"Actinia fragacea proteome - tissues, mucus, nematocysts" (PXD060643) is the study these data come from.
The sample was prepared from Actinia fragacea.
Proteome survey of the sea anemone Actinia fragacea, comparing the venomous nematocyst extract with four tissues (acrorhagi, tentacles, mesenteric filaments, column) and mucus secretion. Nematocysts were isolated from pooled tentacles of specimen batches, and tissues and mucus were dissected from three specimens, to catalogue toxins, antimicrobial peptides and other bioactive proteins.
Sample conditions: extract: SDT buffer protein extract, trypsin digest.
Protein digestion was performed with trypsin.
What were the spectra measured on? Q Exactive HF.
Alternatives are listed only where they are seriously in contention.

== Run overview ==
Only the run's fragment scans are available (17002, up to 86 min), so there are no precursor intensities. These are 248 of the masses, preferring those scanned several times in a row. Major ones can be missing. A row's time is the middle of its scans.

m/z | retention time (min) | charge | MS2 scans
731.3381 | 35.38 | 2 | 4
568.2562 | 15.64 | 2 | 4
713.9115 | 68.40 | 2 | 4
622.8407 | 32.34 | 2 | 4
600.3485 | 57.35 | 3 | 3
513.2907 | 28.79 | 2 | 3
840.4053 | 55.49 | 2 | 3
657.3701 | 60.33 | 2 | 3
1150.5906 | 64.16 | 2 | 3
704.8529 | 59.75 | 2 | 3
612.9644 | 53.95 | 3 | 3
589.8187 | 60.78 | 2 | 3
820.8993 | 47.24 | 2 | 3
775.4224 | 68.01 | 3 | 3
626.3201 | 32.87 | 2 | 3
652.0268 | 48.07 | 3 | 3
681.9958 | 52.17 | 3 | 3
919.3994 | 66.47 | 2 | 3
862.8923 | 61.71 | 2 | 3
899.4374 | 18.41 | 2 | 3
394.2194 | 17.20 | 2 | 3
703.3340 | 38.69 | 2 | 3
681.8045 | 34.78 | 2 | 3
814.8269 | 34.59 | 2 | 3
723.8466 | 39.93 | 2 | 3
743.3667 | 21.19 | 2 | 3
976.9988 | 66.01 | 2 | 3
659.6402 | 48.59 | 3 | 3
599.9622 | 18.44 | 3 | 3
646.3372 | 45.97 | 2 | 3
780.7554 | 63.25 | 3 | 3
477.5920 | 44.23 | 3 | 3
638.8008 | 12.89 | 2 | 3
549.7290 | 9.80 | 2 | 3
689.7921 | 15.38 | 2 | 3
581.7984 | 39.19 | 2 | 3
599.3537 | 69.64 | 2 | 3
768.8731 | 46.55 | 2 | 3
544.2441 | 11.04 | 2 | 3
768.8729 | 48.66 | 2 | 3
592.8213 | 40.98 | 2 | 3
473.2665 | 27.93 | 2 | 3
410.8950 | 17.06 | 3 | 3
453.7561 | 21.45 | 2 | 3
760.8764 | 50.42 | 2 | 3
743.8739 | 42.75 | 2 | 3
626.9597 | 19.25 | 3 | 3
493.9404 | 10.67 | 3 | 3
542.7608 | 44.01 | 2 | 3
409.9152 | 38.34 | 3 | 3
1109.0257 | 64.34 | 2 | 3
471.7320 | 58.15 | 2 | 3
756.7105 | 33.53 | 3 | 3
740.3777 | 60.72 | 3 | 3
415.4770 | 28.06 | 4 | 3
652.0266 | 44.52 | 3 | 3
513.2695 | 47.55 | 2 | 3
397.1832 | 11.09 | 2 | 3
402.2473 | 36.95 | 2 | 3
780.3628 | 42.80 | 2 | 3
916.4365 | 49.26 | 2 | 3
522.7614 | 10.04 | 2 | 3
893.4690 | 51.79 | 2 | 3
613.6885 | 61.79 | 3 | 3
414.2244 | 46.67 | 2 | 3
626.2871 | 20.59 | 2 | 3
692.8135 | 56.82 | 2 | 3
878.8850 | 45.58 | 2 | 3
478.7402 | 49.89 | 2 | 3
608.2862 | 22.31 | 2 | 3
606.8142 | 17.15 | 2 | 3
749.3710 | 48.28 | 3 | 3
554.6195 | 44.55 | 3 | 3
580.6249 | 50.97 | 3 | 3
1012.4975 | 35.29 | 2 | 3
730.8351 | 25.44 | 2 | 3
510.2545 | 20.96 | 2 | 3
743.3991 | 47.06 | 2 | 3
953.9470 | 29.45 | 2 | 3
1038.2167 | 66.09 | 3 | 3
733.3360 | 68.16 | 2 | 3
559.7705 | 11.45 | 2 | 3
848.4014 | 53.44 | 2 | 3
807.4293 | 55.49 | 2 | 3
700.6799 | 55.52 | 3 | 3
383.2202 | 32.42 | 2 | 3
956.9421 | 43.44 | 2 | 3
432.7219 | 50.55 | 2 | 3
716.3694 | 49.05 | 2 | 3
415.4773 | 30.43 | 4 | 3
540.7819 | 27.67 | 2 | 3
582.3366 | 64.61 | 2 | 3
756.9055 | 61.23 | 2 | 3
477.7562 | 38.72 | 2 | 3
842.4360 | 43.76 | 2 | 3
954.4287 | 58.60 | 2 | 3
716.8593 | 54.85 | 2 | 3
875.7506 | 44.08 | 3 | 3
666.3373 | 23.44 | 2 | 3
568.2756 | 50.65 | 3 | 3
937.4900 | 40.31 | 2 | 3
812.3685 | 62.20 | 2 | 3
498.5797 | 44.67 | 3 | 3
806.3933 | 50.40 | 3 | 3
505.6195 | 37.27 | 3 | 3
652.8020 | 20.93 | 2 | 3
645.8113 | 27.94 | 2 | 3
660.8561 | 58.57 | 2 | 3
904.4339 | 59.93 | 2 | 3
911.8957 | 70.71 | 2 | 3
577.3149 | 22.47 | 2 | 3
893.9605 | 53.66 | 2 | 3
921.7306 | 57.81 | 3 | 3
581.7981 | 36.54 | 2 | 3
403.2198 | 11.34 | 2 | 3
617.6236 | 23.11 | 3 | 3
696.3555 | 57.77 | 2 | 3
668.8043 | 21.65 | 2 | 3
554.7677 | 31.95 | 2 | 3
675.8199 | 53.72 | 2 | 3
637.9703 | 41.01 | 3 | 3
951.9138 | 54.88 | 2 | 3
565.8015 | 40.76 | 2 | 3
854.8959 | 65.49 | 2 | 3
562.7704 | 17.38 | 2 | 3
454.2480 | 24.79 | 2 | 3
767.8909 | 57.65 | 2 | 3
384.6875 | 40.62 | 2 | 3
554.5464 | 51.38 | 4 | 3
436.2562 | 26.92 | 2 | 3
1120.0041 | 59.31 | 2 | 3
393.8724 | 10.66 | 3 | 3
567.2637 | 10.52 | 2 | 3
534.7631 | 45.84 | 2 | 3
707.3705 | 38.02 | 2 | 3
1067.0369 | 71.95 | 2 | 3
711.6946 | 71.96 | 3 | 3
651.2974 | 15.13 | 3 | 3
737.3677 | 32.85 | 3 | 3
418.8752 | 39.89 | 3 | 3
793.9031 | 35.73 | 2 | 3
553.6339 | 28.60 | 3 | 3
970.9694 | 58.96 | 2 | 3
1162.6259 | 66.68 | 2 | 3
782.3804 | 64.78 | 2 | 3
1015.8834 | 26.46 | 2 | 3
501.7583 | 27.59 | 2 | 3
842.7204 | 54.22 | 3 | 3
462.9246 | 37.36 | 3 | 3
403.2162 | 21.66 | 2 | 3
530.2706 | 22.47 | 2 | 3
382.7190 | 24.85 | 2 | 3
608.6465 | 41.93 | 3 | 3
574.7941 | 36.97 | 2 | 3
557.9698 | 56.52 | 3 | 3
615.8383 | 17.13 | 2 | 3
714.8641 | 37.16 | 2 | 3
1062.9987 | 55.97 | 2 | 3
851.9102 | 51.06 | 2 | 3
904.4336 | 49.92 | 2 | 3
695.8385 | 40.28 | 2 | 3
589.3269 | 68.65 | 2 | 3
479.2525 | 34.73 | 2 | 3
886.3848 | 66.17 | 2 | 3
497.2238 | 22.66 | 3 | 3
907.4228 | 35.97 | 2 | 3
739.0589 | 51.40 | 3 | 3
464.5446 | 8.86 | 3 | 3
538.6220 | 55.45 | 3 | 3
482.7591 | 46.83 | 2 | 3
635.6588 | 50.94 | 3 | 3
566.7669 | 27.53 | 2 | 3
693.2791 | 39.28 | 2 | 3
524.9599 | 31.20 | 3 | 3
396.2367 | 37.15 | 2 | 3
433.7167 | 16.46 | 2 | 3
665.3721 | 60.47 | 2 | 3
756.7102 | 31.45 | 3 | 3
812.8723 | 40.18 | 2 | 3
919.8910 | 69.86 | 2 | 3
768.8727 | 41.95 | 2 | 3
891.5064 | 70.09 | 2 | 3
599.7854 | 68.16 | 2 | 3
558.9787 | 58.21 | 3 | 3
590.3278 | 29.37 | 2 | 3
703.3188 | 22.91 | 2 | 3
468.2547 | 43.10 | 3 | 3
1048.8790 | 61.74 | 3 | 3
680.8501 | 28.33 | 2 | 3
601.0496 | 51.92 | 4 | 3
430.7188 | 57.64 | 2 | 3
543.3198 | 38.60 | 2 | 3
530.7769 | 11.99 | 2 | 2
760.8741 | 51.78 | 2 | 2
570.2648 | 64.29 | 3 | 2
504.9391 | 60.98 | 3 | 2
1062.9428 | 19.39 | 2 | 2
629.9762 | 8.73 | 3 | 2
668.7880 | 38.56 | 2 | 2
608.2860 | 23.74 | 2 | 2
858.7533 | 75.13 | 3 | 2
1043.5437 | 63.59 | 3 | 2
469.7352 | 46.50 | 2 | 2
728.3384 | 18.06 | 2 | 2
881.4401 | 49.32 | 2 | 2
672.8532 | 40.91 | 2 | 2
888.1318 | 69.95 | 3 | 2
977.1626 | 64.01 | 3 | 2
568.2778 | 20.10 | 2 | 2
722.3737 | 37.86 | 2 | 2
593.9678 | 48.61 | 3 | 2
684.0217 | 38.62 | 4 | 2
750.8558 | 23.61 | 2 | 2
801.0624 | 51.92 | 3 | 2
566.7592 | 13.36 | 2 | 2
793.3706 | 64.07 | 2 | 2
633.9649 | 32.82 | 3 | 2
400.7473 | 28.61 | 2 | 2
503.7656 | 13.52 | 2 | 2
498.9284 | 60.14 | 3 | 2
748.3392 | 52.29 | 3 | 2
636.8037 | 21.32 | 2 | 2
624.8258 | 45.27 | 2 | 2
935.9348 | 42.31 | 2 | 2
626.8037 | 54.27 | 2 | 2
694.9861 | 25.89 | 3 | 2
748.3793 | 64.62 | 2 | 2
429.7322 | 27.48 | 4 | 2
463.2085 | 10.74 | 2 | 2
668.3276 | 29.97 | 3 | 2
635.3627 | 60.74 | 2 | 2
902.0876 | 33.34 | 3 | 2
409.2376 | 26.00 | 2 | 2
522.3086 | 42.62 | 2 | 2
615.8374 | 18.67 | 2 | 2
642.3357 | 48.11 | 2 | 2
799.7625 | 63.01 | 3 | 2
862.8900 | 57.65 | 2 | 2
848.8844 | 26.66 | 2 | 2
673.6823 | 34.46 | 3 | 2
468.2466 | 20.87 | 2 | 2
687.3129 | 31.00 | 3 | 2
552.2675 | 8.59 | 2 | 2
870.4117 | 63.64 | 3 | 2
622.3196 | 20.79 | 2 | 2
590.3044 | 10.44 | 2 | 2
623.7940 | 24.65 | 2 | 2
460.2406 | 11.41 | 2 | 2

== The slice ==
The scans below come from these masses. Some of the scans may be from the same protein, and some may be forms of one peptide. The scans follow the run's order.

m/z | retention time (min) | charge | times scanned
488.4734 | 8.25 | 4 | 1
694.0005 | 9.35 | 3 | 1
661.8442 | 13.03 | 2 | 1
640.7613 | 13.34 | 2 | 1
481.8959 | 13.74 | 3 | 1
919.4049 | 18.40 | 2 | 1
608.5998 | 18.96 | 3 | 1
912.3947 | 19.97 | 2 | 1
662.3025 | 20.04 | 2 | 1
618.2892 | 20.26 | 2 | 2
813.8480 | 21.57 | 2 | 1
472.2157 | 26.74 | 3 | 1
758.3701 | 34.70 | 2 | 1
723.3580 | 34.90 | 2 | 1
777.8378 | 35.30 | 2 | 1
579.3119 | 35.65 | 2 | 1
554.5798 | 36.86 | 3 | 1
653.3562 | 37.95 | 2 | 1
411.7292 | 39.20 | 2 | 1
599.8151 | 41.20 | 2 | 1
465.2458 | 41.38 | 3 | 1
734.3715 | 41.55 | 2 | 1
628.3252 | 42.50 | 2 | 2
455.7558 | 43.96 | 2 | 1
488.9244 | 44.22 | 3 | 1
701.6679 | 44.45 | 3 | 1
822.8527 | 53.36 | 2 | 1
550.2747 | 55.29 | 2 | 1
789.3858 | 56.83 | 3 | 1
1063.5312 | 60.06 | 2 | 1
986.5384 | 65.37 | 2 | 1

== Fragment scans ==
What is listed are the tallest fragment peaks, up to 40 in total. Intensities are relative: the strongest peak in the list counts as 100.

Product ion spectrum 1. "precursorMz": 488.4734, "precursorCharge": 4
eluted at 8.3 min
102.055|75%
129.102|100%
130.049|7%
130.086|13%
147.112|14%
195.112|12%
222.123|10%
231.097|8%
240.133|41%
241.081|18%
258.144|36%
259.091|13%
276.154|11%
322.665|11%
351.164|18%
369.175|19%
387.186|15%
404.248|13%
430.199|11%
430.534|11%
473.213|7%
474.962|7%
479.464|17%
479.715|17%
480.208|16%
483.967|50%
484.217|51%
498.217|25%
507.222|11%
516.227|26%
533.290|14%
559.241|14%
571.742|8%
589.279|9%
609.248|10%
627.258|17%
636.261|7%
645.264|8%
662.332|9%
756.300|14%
Fragment assignments:
102.055 a1
129.102 y1-H2O
130.086 y1-NH3
147.112 y1
231.097 a2
241.081 b2-H2O
259.091 b2
387.186 b6^2
479.715 y9-NH3^2
483.967 precursor-NH3^4
484.217 precursor-NH3^4 iso1
498.217 b4-H2O
516.227 b4
627.258 b5-H2O
645.264 b5
Leading candidate: EEEKEKSDQNANTNDAK isolated at M+1
ID confidence: 90%
From: Arginine kinase-like (LOC116308988, A0A6P8J6I9, Actinia tenebrosa)

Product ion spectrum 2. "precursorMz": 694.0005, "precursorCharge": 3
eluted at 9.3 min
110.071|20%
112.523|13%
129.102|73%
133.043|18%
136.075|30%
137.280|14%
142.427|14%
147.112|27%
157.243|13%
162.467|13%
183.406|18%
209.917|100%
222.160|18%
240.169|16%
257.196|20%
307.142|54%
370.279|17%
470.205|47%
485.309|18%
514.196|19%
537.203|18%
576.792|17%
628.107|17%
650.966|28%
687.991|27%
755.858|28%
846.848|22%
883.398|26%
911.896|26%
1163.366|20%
Fragment assignments:
110.071 imm H
129.102 b2^2
133.043 imm C(cam)
136.075 imm Y
147.112 y1
240.169 b2-NH3
257.196 b2
307.142 y2
370.279 b3
470.205 y3
485.309 b4
687.991 precursor-H2O^3
846.848 y15-H2O^2
Leading candidate: KKLDSTNANSHEGEVYC(+57.02)K
ID confidence: 90%
From: Cysteine and glycine-rich protein 1-like (LOC116306377, A0A6P8IYN5, Actinia tenebrosa)

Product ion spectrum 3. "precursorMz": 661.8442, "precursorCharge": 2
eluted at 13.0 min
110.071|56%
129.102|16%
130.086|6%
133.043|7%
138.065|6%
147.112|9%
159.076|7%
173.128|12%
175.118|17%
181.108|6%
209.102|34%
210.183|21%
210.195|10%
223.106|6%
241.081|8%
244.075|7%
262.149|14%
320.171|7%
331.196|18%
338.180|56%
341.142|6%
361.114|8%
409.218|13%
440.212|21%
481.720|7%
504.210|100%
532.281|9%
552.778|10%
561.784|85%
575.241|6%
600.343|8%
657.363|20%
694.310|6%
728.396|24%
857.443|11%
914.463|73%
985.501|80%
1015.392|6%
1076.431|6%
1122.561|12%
Fragment assignments:
110.071 imm H
159.076 int. AS
173.128 a2
175.118 y1
181.108 int. HA-CO
209.102 int. HA
320.171 b3-H2O
338.180 b3
409.218 b4
552.778 y12-H2O^2
561.784 y12^2
600.343 y6
657.363 y7
728.396 y8
857.443 y9
914.463 y10
985.501 y11
1122.561 y12
Leading candidate: TVHAGEAGPAASVR
ID confidence: 99%
From: Adenosine deaminase (LOC116293184, A0A6P8HN78, Actinia tenebrosa)

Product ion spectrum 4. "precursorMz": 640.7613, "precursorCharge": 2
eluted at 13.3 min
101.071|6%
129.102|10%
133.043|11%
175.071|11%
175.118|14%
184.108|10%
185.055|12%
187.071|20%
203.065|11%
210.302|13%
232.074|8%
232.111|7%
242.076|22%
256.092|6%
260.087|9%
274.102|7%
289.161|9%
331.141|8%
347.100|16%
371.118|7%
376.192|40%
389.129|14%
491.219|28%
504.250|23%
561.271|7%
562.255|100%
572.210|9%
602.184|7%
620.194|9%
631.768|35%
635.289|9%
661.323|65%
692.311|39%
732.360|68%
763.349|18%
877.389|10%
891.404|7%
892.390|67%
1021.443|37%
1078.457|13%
Fragment assignments: -
Leading candidate: no confident match

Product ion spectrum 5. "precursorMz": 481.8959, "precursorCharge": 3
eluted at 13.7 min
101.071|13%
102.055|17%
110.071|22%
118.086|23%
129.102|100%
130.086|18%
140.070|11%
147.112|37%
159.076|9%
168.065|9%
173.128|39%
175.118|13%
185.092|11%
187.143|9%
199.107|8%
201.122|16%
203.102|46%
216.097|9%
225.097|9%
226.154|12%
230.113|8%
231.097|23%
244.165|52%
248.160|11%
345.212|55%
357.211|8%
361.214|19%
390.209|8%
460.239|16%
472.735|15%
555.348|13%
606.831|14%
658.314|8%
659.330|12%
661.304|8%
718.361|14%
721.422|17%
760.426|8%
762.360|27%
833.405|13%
Fragment assignments:
102.055 imm E
110.071 imm H
118.086 y1
357.211 b3
659.330 b6
Leading candidate: KLDSTNAASHDGEV
ID confidence: 60%
From: Cysteine and glycine-rich protein 1-like (LOC116306377, A0A6P8IYN5, Actinia tenebrosa), if the peptide is right

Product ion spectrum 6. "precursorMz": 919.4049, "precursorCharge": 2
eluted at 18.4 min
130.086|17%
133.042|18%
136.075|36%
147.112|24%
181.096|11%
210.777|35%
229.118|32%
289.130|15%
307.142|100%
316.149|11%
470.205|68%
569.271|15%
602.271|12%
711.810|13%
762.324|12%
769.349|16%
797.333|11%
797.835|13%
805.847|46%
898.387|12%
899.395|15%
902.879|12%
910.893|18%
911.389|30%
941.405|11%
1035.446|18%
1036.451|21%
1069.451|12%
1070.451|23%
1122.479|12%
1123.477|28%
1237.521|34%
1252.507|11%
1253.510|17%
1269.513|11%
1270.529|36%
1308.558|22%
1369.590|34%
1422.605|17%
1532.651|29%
Compared with scan 2, this peptide measures about 242.18 Da lighter. Recurring here: that scan's y1, y2 and y3.
Fragment assignments:
130.086 y1-NH3
133.042 imm C(cam)
136.075 imm Y
147.112 y1
229.118 b2
289.130 y2-H2O
307.142 y2
316.149 b3
470.205 y3
569.271 y4
602.271 b6
769.349 y6
898.387 y7
910.893 precursor-NH3^2
911.389 precursor-NH3^2 iso1
1035.446 y8
1036.451 y8 iso1
1069.451 b10
1122.479 y9
1252.507 b12-NH3
1269.513 b12
Leading candidate: LDSTNANSHEGE(+14.02)VYC(+57.02)K
ID confidence: 90%
From: Cysteine and glycine-rich protein 1-like (LOC116306377, A0A6P8IYN5, Actinia tenebrosa)

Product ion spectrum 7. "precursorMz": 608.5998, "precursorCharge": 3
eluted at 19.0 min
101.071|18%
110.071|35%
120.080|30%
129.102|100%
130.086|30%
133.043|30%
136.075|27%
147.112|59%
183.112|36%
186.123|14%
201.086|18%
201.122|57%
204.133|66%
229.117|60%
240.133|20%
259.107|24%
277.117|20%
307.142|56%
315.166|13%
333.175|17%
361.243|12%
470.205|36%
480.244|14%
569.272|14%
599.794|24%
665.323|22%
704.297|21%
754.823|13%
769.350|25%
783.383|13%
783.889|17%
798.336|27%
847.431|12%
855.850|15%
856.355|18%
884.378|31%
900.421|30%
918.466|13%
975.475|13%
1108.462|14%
Against scan 6, the neutral mass is about 14.02 Da lighter. Recurring here: scan 6's b2, y1, y2, y3 and y4. Moved by the same mass: that scan's y7 to 884.378, y9 to 1108.462.
Fragment assignments:
110.071 imm H
129.102 y1-H2O
130.086 y1-NH3
133.043 imm C(cam)
136.075 imm Y
147.112 y1
201.122 a2
229.117 b2
307.142 y2
470.205 y3
569.272 y4
704.297 y12^2
754.823 y13^2
798.336 y14^2
855.850 y15^2
856.355 y15^2 iso1
884.378 y7
1108.462 y9
Leading candidate: LDSTNANSHEGEVYC(+57.02)K
ID confidence: 99%
From: Cysteine and glycine-rich protein 1-like (LOC116306377, A0A6P8IYN5, Actinia tenebrosa)

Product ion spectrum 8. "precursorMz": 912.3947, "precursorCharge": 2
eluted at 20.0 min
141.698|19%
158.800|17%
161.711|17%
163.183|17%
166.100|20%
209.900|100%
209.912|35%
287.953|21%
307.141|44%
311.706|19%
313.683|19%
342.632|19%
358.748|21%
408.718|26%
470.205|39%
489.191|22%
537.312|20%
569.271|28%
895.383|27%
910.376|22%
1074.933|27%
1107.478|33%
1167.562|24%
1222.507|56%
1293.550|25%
The same neutral mass as scan 7, at another charge. The peaks in common include that scan's y2, y3 and y4.
Fragment assignments:
307.141 y2
470.205 y3
569.271 y4
1222.507 y10
1293.550 y11
Leading candidate: LDSTNANSHEGEVYC(+57.02)K
ID confidence: 90%
From: Cysteine and glycine-rich protein 1-like (LOC116306377, A0A6P8IYN5, Actinia tenebrosa)

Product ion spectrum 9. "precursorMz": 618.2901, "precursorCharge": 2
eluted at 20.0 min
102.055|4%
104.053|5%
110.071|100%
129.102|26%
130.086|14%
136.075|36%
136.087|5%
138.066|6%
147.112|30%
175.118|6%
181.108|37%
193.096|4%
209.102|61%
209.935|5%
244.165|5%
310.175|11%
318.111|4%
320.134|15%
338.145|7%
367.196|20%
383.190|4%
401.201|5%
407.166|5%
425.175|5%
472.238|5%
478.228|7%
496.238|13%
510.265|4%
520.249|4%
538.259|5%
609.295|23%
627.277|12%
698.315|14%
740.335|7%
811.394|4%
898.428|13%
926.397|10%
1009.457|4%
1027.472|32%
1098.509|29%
Fragment assignments:
102.055 imm E
104.053 imm M
110.071 imm H
129.102 y1-H2O
130.086 y1-NH3
136.075 imm Y
147.112 y1
181.108 a2
209.102 b2
310.175 y2
318.111 int. MEG
320.134 b3-H2O
338.145 b3
367.196 y3
401.201 int. AESI
407.166 b4-H2O
425.175 b4
478.228 y4-H2O
496.238 y4
510.265 a5
520.249 b5-H2O
538.259 b5
609.295 b6
627.277 y5
698.315 y6
740.335 b7
811.394 y7
898.428 y8
926.397 b9
1009.457 y9-H2O
1027.472 y9
1098.509 y10
Leading candidate: HAESIAMEGYK
ID confidence: 99%
From: Cysteine and glycine-rich protein 1-like (LOC116306377, A0A6P8IYN5, Actinia tenebrosa)

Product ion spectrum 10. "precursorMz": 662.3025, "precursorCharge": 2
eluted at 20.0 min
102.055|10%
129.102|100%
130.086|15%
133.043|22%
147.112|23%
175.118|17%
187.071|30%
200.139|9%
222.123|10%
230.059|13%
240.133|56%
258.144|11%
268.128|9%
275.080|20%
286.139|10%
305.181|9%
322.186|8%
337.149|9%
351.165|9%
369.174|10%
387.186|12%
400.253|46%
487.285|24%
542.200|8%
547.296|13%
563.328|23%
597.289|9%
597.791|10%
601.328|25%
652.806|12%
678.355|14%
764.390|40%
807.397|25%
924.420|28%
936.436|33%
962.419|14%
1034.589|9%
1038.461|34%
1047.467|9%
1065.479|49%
Fragment assignments:
102.055 a1
129.102 y1-H2O
130.086 y1-NH3
133.043 imm C(cam)
147.112 y1
187.071 b2
258.144 a3
268.128 b3-H2O
286.139 b3
400.253 y4
487.285 y5
542.200 b5-H2O
601.328 y6
764.390 y7
924.420 y8
1038.461 y9
Leading candidate: EGVNC(+57.02)YNSPGVK
ID confidence: 99%
From: Large ribosomal subunit protein uL6 (LOC116300284, A0A6P8IC26, Actinia tenebrosa)

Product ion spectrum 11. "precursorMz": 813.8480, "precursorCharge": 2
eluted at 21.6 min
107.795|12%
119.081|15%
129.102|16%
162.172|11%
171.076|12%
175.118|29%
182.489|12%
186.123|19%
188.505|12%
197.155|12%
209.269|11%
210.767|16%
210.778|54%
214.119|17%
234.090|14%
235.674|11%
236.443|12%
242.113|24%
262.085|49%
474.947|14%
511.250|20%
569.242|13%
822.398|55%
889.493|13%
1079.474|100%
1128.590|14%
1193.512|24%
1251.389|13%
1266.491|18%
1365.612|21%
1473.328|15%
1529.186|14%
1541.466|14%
Fragment assignments:
129.102 y1-H2O
234.090 a2
262.085 b2
511.250 y5
569.242 int. PC(+57.02)PVD
822.398 y8
1079.474 y10
1193.512 y11
1365.612 y13
Leading candidate: TC(+57.02)ATNPC(+57.02)PVDGGYSK
ID confidence: 90%
From: Uncharacterized protein LOC116292757 (LOC116292757, A0A6P8HHW8, Actinia tenebrosa)

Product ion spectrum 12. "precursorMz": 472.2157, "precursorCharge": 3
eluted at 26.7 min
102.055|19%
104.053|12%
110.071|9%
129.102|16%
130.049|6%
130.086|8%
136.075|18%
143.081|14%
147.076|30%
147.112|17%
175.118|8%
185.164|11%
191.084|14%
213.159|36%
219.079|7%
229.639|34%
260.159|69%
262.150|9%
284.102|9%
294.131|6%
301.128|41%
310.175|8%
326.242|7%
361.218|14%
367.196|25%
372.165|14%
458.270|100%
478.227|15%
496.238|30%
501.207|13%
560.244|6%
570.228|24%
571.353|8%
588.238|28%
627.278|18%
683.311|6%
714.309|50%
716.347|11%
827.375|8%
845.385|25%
Fragment assignments:
102.055 imm E
104.053 imm M
110.071 imm H
129.102 y1-H2O
130.086 y1-NH3
136.075 imm Y
147.076 y2-NH3^2
147.112 y1
191.084 int. SM-CO
219.079 int. SM
301.128 b2
310.175 y2
367.196 y3
372.165 b3
478.227 y4-H2O
496.238 y4
501.207 b4
560.244 a5
570.228 b5-H2O
588.238 b5
627.278 y5
683.311 b6-H2O
714.309 y6
Leading candidate: YHAESISMEGYK
ID confidence: 99%
From: Cysteine and glycine-rich protein 1-like (LOC116306377, A0A6P8IYN5, Actinia tenebrosa)

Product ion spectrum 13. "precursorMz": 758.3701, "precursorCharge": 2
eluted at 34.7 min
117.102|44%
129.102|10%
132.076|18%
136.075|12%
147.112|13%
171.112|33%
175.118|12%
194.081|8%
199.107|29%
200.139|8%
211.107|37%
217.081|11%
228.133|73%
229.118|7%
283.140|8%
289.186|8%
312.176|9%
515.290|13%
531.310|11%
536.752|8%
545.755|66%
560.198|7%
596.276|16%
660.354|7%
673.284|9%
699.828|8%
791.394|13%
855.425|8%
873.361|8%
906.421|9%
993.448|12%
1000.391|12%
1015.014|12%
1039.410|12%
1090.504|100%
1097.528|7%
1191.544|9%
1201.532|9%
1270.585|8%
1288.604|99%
Fragment assignments:
129.102 y1-H2O
147.112 y1
171.112 int. PT-CO
199.107 int. PT
200.139 a2
211.107 b2-NH3
228.133 b2
289.186 y3
531.310 y5
536.752 y10-H2O^2
545.755 y10^2
560.198 int. PSDME
596.276 y11^2
660.354 y6
673.284 int. PSDMEI
699.828 y13-H2O^2
791.394 y7
906.421 y8
993.448 y9
1090.504 y10
1191.544 y11
1270.585 y12-H2O
1288.604 y12
Leading candidate: VQPTPSDMEIEAAK
ID confidence: 99%
From: type I protein arginine methyltransferase (LOC116297271, A0A6P8I9K1, Actinia tenebrosa)

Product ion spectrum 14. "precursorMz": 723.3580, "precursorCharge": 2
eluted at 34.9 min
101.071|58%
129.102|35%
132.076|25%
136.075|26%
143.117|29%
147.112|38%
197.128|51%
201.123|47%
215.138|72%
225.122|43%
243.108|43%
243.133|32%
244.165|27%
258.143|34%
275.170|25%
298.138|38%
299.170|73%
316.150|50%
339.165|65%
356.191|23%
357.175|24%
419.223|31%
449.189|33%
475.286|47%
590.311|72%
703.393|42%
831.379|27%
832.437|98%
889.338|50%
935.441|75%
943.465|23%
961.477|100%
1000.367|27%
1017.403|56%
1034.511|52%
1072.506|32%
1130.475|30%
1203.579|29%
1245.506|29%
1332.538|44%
Fragment assignments:
101.071 imm Q
129.102 y1-H2O
147.112 y1
201.123 int. SL
215.138 a2
225.122 b2-H2O
243.108 int. NQ
243.133 b2
258.143 y2-NH3
275.170 y2
298.138 int. IDS-H2O
316.150 int. IDS
339.165 b3-H2O
356.191 int. LNQ
357.175 b3
475.286 y4
590.311 y5
703.393 y6
832.437 y7
943.465 y8-H2O
961.477 y8
1072.506 y9-NH3
1203.579 y10
Leading candidate: ELNQEEIDSLQK
ID confidence: 99%
From: Uncharacterized protein LOC116303040 (LOC116303040, A0A6P8INE8, Actinia tenebrosa)

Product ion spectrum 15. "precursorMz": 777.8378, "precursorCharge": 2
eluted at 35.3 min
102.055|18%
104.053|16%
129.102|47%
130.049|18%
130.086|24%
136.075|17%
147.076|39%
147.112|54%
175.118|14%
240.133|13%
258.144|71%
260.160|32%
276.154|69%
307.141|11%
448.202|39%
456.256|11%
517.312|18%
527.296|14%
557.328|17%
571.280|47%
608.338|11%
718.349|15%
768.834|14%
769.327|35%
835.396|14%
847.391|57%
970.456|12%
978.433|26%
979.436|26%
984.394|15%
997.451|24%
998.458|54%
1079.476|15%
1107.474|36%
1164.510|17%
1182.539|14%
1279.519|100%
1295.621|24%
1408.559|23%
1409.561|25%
Fragment assignments:
102.055 imm E
104.053 imm M
129.102 y1-H2O
130.086 y1-NH3
147.112 y1
258.144 y2-H2O
276.154 y2
448.202 y4
456.256 b4
571.280 b5
718.349 b6
768.834 precursor-H2O^2
769.327 precursor-NH3^2
847.391 b7
978.433 b8
979.436 b8 iso1
984.394 y8
1079.476 a9
1107.474 b9
1279.519 b11
1408.559 b12
1409.561 b12 iso1
Leading candidate: RGLEDFEMEGDEK
ID confidence: 99%
From: Tropomyosin-2-like (LOC116301538, A0A6P8IIC1, Actinia tenebrosa)

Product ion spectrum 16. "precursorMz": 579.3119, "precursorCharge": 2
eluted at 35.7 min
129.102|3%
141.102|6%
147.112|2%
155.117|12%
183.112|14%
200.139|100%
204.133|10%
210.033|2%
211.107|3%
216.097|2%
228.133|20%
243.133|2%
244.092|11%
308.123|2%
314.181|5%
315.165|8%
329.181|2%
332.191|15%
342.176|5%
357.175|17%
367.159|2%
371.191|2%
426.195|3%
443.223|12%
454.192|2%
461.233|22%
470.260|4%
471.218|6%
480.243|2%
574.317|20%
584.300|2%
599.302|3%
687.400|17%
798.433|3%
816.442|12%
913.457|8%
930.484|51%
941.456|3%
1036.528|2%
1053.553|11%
Fragment assignments:
129.102 y1-H2O
147.112 y1
200.139 a2
204.133 y2
211.107 b2-NH3
216.097 int. NE-CO
228.133 b2
243.133 int. EL
244.092 int. NE
314.181 a3
315.165 y3-NH3
332.191 y3
342.176 b3
357.175 int. INE
371.191 int. IEQ
443.223 y4-H2O
454.192 b4-NH3
461.233 y4
470.260 int. INEL
471.218 b4
574.317 y5
584.300 b5
687.400 y6
798.433 y7-H2O
816.442 y7
913.457 y8-NH3
930.484 y8
Leading candidate: NINELIEQGK
ID confidence: 99%
From: Large ribosomal subunit protein P2 (LOC116290375, A0A6P8HDX6, Actinia tenebrosa)

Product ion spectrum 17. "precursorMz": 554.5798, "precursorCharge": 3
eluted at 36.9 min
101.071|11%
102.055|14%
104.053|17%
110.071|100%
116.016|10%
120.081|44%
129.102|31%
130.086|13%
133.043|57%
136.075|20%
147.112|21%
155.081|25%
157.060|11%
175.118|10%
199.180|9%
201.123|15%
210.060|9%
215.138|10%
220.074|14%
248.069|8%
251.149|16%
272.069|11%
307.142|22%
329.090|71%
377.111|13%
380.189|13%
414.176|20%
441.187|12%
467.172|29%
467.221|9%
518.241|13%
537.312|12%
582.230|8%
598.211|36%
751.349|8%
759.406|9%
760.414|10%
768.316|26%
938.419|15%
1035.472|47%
Fragment assignments:
102.055 imm E
104.053 imm M
110.071 imm H
129.102 y1-H2O
130.086 y1-NH3
133.043 a1
147.112 y1
155.081 int. PG
220.074 a2
248.069 b2
251.149 int. LH
307.142 y2
377.111 b3
380.189 int. ELH
467.172 y3
467.221 int. SELH
518.241 y9^2
598.211 y4
751.349 y13^2
768.316 y6
938.419 y8
1035.472 y9
Leading candidate: C(+57.02)SELHPGLGLMC(+57.02)C(+57.02)K
ID confidence: 99%
From: Uncharacterized protein LOC116308182 (LOC116308182, A0A6P8J442, Actinia tenebrosa)

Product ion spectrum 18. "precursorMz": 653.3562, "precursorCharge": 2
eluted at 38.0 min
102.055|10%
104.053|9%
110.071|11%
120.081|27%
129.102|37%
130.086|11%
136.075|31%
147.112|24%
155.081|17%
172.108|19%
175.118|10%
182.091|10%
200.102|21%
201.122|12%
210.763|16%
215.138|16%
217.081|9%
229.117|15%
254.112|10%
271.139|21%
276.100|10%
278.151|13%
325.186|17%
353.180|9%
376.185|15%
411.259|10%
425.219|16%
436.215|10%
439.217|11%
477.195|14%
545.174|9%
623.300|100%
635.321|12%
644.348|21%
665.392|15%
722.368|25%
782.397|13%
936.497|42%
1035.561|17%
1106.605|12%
Fragment assignments:
102.055 imm E
129.102 y1-H2O
130.086 y1-NH3
136.075 imm Y
147.112 y1
172.108 a2
182.091 b2-H2O
200.102 b2
201.122 int. VT
215.138 int. TL
254.112 b3-NH3
271.139 b3
353.180 b4-NH3
411.259 int. TLVP
439.217 y3
477.195 int. PSYE
623.300 y5
644.348 precursor-H2O^2
665.392 b7-H2O
722.368 y6
936.497 y8
1035.561 y9
1106.605 y10
Leading candidate: QAAVTLVPSYEK
ID confidence: 99%
From: Uncharacterized protein LOC116303040 (LOC116303040, A0A6P8INE8, Actinia tenebrosa)

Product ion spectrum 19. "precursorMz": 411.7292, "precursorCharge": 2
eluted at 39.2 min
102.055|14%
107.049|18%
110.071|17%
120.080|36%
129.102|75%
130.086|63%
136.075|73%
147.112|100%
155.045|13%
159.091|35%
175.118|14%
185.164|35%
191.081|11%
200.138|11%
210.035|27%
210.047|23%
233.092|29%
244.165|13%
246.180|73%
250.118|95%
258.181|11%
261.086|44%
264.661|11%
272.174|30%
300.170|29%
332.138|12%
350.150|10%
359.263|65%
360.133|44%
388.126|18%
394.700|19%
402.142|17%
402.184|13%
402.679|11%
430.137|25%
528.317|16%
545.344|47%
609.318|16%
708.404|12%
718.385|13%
Fragment assignments: -
Leading candidate: unassigned

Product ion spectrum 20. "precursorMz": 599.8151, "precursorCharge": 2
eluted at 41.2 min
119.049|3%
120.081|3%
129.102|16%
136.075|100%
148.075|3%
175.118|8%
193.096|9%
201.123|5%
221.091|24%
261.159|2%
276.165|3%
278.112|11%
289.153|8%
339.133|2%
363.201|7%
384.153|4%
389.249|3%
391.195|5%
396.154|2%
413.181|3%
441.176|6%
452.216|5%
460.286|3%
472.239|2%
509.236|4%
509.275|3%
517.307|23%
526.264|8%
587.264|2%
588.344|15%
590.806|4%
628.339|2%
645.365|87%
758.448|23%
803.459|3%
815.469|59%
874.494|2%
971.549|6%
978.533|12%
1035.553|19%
Fragment assignments:
136.075 imm Y
175.118 y1
193.096 a2
221.091 b2
276.165 y2
278.112 int. GYG
384.153 b3
389.249 y3
391.195 int. GYGL
413.181 a4
441.176 b4
460.286 y4
509.275 y11-H2O^2
517.307 y5
588.344 y6
590.806 precursor-H2O^2
628.339 y7-NH3
645.365 y7
758.448 y8
815.469 y9
978.533 y10
1035.553 y11
Leading candidate: YGYGLGAGALTR
ID confidence: 99%
From: Cysteine and glycine-rich protein 1-like (LOC116306377, A0A6P8IYN5, Actinia tenebrosa)

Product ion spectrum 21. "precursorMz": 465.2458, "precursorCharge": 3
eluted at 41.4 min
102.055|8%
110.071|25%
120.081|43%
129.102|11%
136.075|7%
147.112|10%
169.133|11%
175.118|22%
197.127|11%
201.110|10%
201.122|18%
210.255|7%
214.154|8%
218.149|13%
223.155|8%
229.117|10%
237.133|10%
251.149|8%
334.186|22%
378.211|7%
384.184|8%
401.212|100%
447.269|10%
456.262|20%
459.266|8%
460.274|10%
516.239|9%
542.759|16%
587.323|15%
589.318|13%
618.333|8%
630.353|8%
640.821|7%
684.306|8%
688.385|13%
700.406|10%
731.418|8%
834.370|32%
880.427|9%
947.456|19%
Fragment assignments:
102.055 imm E
110.071 imm H
120.081 imm F
169.133 int. PV-CO
175.118 y1
197.127 int. PV
201.110 y3^2
223.155 int. HI-CO
237.133 int. VH
251.149 int. HI
334.186 int. PVH
384.184 y3-NH3
401.212 y3
447.269 b4
516.239 y4
542.759 y9^2
618.333 int. PVHIGN
640.821 y11^2
731.418 b7
834.370 y7
947.456 y8
Leading candidate: LPVHIGNFDPER
ID confidence: 99%
From: Uncharacterized protein LOC116298000 (LOC116298000, A0A6P8IBK4, Actinia tenebrosa)

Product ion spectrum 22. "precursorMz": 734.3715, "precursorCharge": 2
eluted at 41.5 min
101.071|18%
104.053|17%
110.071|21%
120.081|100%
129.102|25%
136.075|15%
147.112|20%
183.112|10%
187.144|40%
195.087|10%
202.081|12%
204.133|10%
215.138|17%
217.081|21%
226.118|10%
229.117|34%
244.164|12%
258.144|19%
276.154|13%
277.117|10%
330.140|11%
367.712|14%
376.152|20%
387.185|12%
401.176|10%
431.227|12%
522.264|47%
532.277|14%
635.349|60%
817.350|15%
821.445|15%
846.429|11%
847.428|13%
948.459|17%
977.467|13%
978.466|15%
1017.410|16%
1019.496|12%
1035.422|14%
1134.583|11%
Fragment assignments: -
Leading candidate: no confident match

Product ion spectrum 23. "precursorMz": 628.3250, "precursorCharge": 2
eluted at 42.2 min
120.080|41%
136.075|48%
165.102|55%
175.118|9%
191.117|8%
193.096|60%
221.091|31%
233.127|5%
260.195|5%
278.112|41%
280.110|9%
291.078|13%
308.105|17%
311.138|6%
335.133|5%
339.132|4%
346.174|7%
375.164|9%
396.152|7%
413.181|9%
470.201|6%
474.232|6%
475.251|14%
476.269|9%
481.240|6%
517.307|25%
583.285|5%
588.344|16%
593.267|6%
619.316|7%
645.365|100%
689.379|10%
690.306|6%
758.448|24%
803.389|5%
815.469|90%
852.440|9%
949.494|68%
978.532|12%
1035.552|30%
Against scan 20, this peptide measures about 57.02 Da heavier. Recurring here: that scan's y1, y5, y6, y7, y8, y9, y10 and y11. Moved by the same mass: that scan's b2 to 278.112 (b3 here).
Fragment assignments:
136.075 imm Y
175.118 y1
193.096 a2
221.091 b2
278.112 b3
517.307 y5
588.344 y6
593.267 b6-H2O
619.316 precursor-H2O^2
645.365 y7
758.448 y8
815.469 y9
978.532 y10
1035.552 y11
Leading candidate: GYGYGLGAGALTR
ID confidence: 99%
From: Cysteine and glycine-rich protein 1-like (LOC116306377, A0A6P8IYN5, Actinia tenebrosa)
Looks chimeric with: FC(+57.02)PYNVSELK, charge 2, m/z 628.80; its peaks: y2 260.195, b2 308.105, y4 476.269, y6 689.379, y7 852.440, y8 949.494

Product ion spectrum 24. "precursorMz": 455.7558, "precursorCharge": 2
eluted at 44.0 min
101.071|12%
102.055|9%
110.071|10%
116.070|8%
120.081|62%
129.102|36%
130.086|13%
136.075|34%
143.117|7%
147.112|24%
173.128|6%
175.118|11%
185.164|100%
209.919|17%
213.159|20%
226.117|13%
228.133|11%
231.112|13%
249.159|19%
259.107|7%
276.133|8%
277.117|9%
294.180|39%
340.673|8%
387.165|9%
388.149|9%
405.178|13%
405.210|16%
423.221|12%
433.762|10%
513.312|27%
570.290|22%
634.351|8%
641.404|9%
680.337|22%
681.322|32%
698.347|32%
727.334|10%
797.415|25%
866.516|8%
Fragment assignments:
101.071 imm Q
102.055 imm E
120.081 imm F
129.102 y1-H2O
130.086 y1-NH3
147.112 y1
185.164 a2
213.159 b2
228.133 int. VQ
259.107 int. FE-H2O
276.133 int. QF
277.117 int. FE
294.180 y2
340.673 y5-H2O^2
387.165 int. QFE-H2O
405.178 int. QFE
405.210 y3-H2O
423.221 y3
570.290 y4
680.337 y5-H2O
681.322 y5-NH3
698.347 y5
797.415 y6
Leading candidate: LVQFEFK
ID confidence: 99%
From: Fumarylacetoacetate hydrolase domain-containing protein 2-like (LOC116302201, A0A6P8IKK9, Actinia tenebrosa)

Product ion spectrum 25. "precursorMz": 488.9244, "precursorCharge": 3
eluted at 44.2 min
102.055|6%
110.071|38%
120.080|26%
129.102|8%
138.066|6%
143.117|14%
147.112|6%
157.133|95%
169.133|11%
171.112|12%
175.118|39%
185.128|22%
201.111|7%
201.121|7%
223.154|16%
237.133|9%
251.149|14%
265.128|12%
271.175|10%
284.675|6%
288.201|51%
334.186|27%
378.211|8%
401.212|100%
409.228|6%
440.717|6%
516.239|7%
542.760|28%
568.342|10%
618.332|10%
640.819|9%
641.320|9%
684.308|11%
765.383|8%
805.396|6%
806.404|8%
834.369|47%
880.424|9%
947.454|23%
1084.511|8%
Against scan 21, the neutral mass is about 71.04 Da heavier. The peaks in common include that scan's y1, y3, y3^2, y4, y7, y8, y9^2 and y11^2.
Fragment assignments:
102.055 imm E
110.071 imm H
120.080 imm F
143.117 int. IG-CO
157.133 a2
171.112 int. IG
175.118 y1
185.128 b2
201.111 y3^2
223.154 int. HI-CO
237.133 int. VH
251.149 int. HI
334.186 int. PVH
401.212 y3
516.239 y4
542.760 y9^2
618.332 int. PVHIGN
640.819 y11^2
641.320 y11^2 iso1
834.369 y7
947.454 y8
1084.511 y9
Leading candidate: ALPVHIGNFDPER
ID confidence: 99%
From: Uncharacterized protein LOC116298000 (LOC116298000, A0A6P8IBK4, Actinia tenebrosa)

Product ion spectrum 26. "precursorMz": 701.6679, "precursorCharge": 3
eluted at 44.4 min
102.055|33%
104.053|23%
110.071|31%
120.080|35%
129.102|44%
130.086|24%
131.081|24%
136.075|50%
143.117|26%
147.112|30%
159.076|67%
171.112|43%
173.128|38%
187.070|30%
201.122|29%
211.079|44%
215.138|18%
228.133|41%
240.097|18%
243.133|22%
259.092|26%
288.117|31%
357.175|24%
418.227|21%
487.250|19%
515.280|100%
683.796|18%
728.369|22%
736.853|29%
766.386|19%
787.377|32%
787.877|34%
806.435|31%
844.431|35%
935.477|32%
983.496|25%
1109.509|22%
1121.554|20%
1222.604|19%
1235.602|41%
Fragment assignments:
102.055 imm E
129.102 y1-H2O
130.086 y1-NH3
131.081 a2
136.075 imm Y
147.112 y1
159.076 b2
187.070 int. GE
215.138 int. LT
243.133 int. EL
259.092 int. EE
288.117 b3
418.227 y4
515.280 y5
736.853 y12^2
787.377 y13^2
787.877 y13^2 iso1
806.435 y7
935.477 y8
1121.554 y9
1222.604 y10
Leading candidate: TGEELTYSTWEYKPPSSK
ID confidence: 99%
From: Xanthine dehydrogenase/oxidase-like (LOC116298401, A0A6P8ICI0, Actinia tenebrosa)

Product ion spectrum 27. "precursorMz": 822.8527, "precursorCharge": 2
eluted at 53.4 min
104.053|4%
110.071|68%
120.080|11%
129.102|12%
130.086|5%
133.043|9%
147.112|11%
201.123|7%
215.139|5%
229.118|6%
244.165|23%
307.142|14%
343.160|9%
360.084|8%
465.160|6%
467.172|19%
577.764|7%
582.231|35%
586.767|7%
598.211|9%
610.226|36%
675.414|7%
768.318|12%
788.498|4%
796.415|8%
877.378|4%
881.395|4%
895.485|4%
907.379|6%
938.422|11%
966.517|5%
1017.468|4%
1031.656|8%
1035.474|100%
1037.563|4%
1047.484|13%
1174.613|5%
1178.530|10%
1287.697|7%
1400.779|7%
Relative to scan 17, this peptide measures about 17.03 Da lighter. Shared peaks include that scan's y1, y2, y3, y4, y6, y8 and y9. Moved by the same mass: that scan's b3 to 360.084.
Fragment assignments:
104.053 imm M
110.071 imm H
129.102 y1-H2O
130.086 y1-NH3
133.043 imm C(cam)
147.112 y1
307.142 y2
360.084 b3
467.172 y3
582.231 a5
586.767 y10^2
598.211 y4
610.226 b5
768.318 y6
877.378 b8
881.395 y7
938.422 y8
1035.474 y9
1047.484 b10
1178.530 b11
Leading candidate: C(+39.99)SELHPGLGLMC(+57.02)C(+57.02)K
ID confidence: 70%
From: Uncharacterized protein LOC116308182 (LOC116308182, A0A6P8J442, Actinia tenebrosa), if the peptide is right

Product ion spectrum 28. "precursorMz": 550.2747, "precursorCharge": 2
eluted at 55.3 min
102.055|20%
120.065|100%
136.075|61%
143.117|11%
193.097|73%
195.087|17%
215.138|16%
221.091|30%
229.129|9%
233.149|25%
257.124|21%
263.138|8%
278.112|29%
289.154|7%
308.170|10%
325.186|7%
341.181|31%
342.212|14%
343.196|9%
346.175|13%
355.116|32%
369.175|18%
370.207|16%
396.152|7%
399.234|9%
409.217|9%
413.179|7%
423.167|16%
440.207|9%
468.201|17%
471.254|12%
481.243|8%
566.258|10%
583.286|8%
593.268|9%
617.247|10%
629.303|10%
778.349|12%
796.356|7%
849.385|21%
Fragment assignments:
102.055 y1-H2O
120.065 y1
136.075 imm Y
193.097 a2
215.138 y2-H2O
221.091 b2
233.149 y2
257.124 int. GAGA
278.112 b3
343.196 y4-H2O
423.167 b4-H2O
471.254 y6-H2O
593.268 b6-H2O
778.349 b9-H2O
796.356 b9
849.385 b10-H2O
Leading candidate: GYGYGLGAGALT
ID confidence: 90%
From: Cysteine and glycine-rich protein 1-like (LOC116306377, A0A6P8IYN5, Actinia tenebrosa)

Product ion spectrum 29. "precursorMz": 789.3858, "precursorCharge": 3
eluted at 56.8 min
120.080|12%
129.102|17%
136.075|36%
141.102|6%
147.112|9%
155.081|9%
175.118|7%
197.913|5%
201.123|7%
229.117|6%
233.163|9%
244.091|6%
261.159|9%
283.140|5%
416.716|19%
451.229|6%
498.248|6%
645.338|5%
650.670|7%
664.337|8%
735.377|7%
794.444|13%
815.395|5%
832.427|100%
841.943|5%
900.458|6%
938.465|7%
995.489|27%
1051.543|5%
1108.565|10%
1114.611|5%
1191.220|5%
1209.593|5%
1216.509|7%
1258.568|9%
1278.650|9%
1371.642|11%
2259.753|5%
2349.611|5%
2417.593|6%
Fragment assignments:
120.080 imm F
136.075 imm Y
175.118 y1
283.140 int. PAN
416.716 y7^2
451.229 y3
498.248 y8^2
664.337 y5
735.377 y6
815.395 y7-NH3
832.427 y7
900.458 b9
995.489 y8
1108.565 y9
1258.568 b12
1371.642 b13
Leading candidate: KTPSGMANLNDELYPANVFER
ID confidence: 90%
From: non-specific serine/threonine protein kinase (LOC116293636, A0A6P8HKP4, Actinia tenebrosa)

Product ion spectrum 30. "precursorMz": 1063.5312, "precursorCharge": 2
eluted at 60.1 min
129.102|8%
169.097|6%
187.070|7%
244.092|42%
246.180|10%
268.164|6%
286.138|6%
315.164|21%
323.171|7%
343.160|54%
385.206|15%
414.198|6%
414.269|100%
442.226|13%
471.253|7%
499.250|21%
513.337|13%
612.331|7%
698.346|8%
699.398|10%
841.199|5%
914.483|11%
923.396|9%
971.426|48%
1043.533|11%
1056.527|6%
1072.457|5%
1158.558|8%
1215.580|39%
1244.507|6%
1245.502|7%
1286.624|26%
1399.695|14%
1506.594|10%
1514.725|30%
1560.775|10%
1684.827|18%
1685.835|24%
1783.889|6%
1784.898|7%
Fragment assignments:
129.102 y1-H2O
169.097 int. PA
187.070 b2
244.092 b3
246.180 y2
268.164 int. VPA
286.138 int. GID
315.164 a4
343.160 b4
385.206 int. VGID
414.198 int. QGEV
414.269 y4
442.226 b5
471.253 a6
499.250 b6
513.337 y5
612.331 b7
699.398 y7
914.483 y9
1043.533 y10
1158.558 y11
1215.580 y12
1286.624 y13
1399.695 y14
1514.725 y15
1684.827 y17
1685.835 y17 iso1
1783.889 y18
1784.898 y18 iso1
Leading candidate: DAGVVGIDLAGDESQGEVPAVK
ID confidence: 99%
From: Adenosine deaminase (LOC116293184, A0A6P8HN78, Actinia tenebrosa)

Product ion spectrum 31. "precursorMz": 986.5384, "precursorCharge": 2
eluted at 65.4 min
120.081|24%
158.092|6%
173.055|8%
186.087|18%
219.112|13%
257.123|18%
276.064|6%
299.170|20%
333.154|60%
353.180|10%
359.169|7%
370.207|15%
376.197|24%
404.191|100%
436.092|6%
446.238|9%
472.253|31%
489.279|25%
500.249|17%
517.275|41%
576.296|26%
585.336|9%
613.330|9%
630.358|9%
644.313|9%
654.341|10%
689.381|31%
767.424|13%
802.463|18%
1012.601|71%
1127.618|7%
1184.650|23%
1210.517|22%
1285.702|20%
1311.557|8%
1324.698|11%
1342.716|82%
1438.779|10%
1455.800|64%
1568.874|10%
Fragment assignments:
120.081 imm F
158.092 int. AN-CO
173.055 int. GD
186.087 int. AN
219.112 b2
257.123 int. ANA
299.170 int. NAI
333.154 b3
370.207 int. ANAI
376.197 a4
404.191 b4
489.279 a5
500.249 b5-NH3
517.275 b5
576.296 y5
613.330 b6-NH3
630.358 b6
689.381 y6
802.463 y7
1012.601 y9
1127.618 y10
1184.650 y11
1285.702 y12
1324.698 y13-H2O
1342.716 y13
1438.779 y14-NH3
1455.800 y14
1568.874 y15
Leading candidate: FANAIIGTGDPIILNSEVK
ID confidence: 99%
From: Fumarylacetoacetate hydrolase domain-containing protein 2-like (LOC116302201, A0A6P8IKK9, Actinia tenebrosa)

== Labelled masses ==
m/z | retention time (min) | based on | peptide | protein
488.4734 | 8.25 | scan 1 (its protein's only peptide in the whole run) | EEEKEKSDQNANTNDAK isolated at M+1 | Arginine kinase-like (A0A6P8J6I9) (rests on one peptide)
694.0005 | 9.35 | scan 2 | KKLDSTNANSHEGEVYC(+57.02)K | Cysteine and glycine-rich protein 1-like (A0A6P8IYN5)
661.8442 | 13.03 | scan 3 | TVHAGEAGPAASVR | Adenosine deaminase (A0A6P8HN78)
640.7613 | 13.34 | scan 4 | no label | -
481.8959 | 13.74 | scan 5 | KLDSTNAASHDGEV (uncertain) | Cysteine and glycine-rich protein 1-like (A0A6P8IYN5), if the peptide is right
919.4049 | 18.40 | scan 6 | LDSTNANSHEGE(+14.02)VYC(+57.02)K | Cysteine and glycine-rich protein 1-like (A0A6P8IYN5)
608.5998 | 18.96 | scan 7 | LDSTNANSHEGEVYC(+57.02)K | Cysteine and glycine-rich protein 1-like (A0A6P8IYN5)
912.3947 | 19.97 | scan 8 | LDSTNANSHEGEVYC(+57.02)K | Cysteine and glycine-rich protein 1-like (A0A6P8IYN5)
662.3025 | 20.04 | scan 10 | EGVNC(+57.02)YNSPGVK | Large ribosomal subunit protein uL6 (A0A6P8IC26)
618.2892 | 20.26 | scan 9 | HAESIAMEGYK | Cysteine and glycine-rich protein 1-like (A0A6P8IYN5)
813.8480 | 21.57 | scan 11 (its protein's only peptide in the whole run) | TC(+57.02)ATNPC(+57.02)PVDGGYSK | Uncharacterized protein LOC116292757 (A0A6P8HHW8) (rests on one peptide)
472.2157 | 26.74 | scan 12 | YHAESISMEGYK | Cysteine and glycine-rich protein 1-like (A0A6P8IYN5)
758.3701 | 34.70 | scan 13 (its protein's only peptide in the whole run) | VQPTPSDMEIEAAK | type I protein arginine methyltransferase (A0A6P8I9K1) (rests on one peptide)
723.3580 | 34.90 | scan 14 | ELNQEEIDSLQK | Uncharacterized protein LOC116303040 (A0A6P8INE8)
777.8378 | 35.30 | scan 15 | RGLEDFEMEGDEK | Tropomyosin-2-like (A0A6P8IIC1)
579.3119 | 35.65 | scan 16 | NINELIEQGK | Large ribosomal subunit protein P2 (A0A6P8HDX6)
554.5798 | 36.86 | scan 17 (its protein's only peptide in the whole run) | C(+57.02)SELHPGLGLMC(+57.02)C(+57.02)K | Uncharacterized protein LOC116308182 (A0A6P8J442) (rests on one peptide)
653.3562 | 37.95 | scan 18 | QAAVTLVPSYEK | Uncharacterized protein LOC116303040 (A0A6P8INE8)
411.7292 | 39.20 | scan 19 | no label | -
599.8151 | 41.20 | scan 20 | YGYGLGAGALTR | Cysteine and glycine-rich protein 1-like (A0A6P8IYN5)
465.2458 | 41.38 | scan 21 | LPVHIGNFDPER | Uncharacterized protein LOC116298000 (A0A6P8IBK4)
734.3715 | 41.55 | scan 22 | no label | -
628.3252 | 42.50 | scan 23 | GYGYGLGAGALTR | Cysteine and glycine-rich protein 1-like (A0A6P8IYN5)
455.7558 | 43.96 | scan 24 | LVQFEFK | Fumarylacetoacetate hydrolase domain-containing protein 2-like (A0A6P8IKK9)
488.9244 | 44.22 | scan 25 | ALPVHIGNFDPER | Uncharacterized protein LOC116298000 (A0A6P8IBK4)
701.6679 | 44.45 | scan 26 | TGEELTYSTWEYKPPSSK | Xanthine dehydrogenase/oxidase-like (A0A6P8ICI0)
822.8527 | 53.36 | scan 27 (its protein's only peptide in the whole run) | C(+39.99)SELHPGLGLMC(+57.02)C(+57.02)K (uncertain) | Uncharacterized protein LOC116308182 (A0A6P8J442), if the peptide is right (rests on one peptide)
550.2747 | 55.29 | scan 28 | GYGYGLGAGALT | Cysteine and glycine-rich protein 1-like (A0A6P8IYN5)
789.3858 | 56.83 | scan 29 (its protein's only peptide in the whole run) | KTPSGMANLNDELYPANVFER | non-specific serine/threonine protein kinase (A0A6P8HKP4) (rests on one peptide)
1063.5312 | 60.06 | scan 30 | DAGVVGIDLAGDESQGEVPAVK | Adenosine deaminase (A0A6P8HN78)
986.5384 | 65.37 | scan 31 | FANAIIGTGDPIILNSEVK | Fumarylacetoacetate hydrolase domain-containing protein 2-like (A0A6P8IKK9)

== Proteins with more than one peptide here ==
- Scans 2, 6, 7, 8, 9, 12, 20, 23 and 28: 7 peptides of Cysteine and glycine-rich protein 1-like (LOC116306377, A0A6P8IYN5, Actinia tenebrosa). These scans cover residues 25-35, 76-88, 157-168 and 181-198 of its 223 residues. Scan 5 may belong here too.
- Scans 3 and 30: 2 peptides of Adenosine deaminase (LOC116293184, A0A6P8HN78, Actinia tenebrosa). These scans cover residues 210-231 and 248-261 of its 402 residues.
- Scans 14 and 18: 2 peptides of Uncharacterized protein LOC116303040 (LOC116303040, A0A6P8INE8, Actinia tenebrosa). These scans cover residues 806-817 and 842-853 of its 1080 residues.
- Scans 21 and 25: 2 peptides of Uncharacterized protein LOC116298000 (LOC116298000, A0A6P8IBK4, Actinia tenebrosa). These scans cover residues 160-172 of its 234 residues.
- Scans 24 and 31: 2 peptides of Fumarylacetoacetate hydrolase domain-containing protein 2-like (LOC116302201, A0A6P8IKK9, Actinia tenebrosa). These scans cover residues 3-9 and 108-126 of its 288 residues.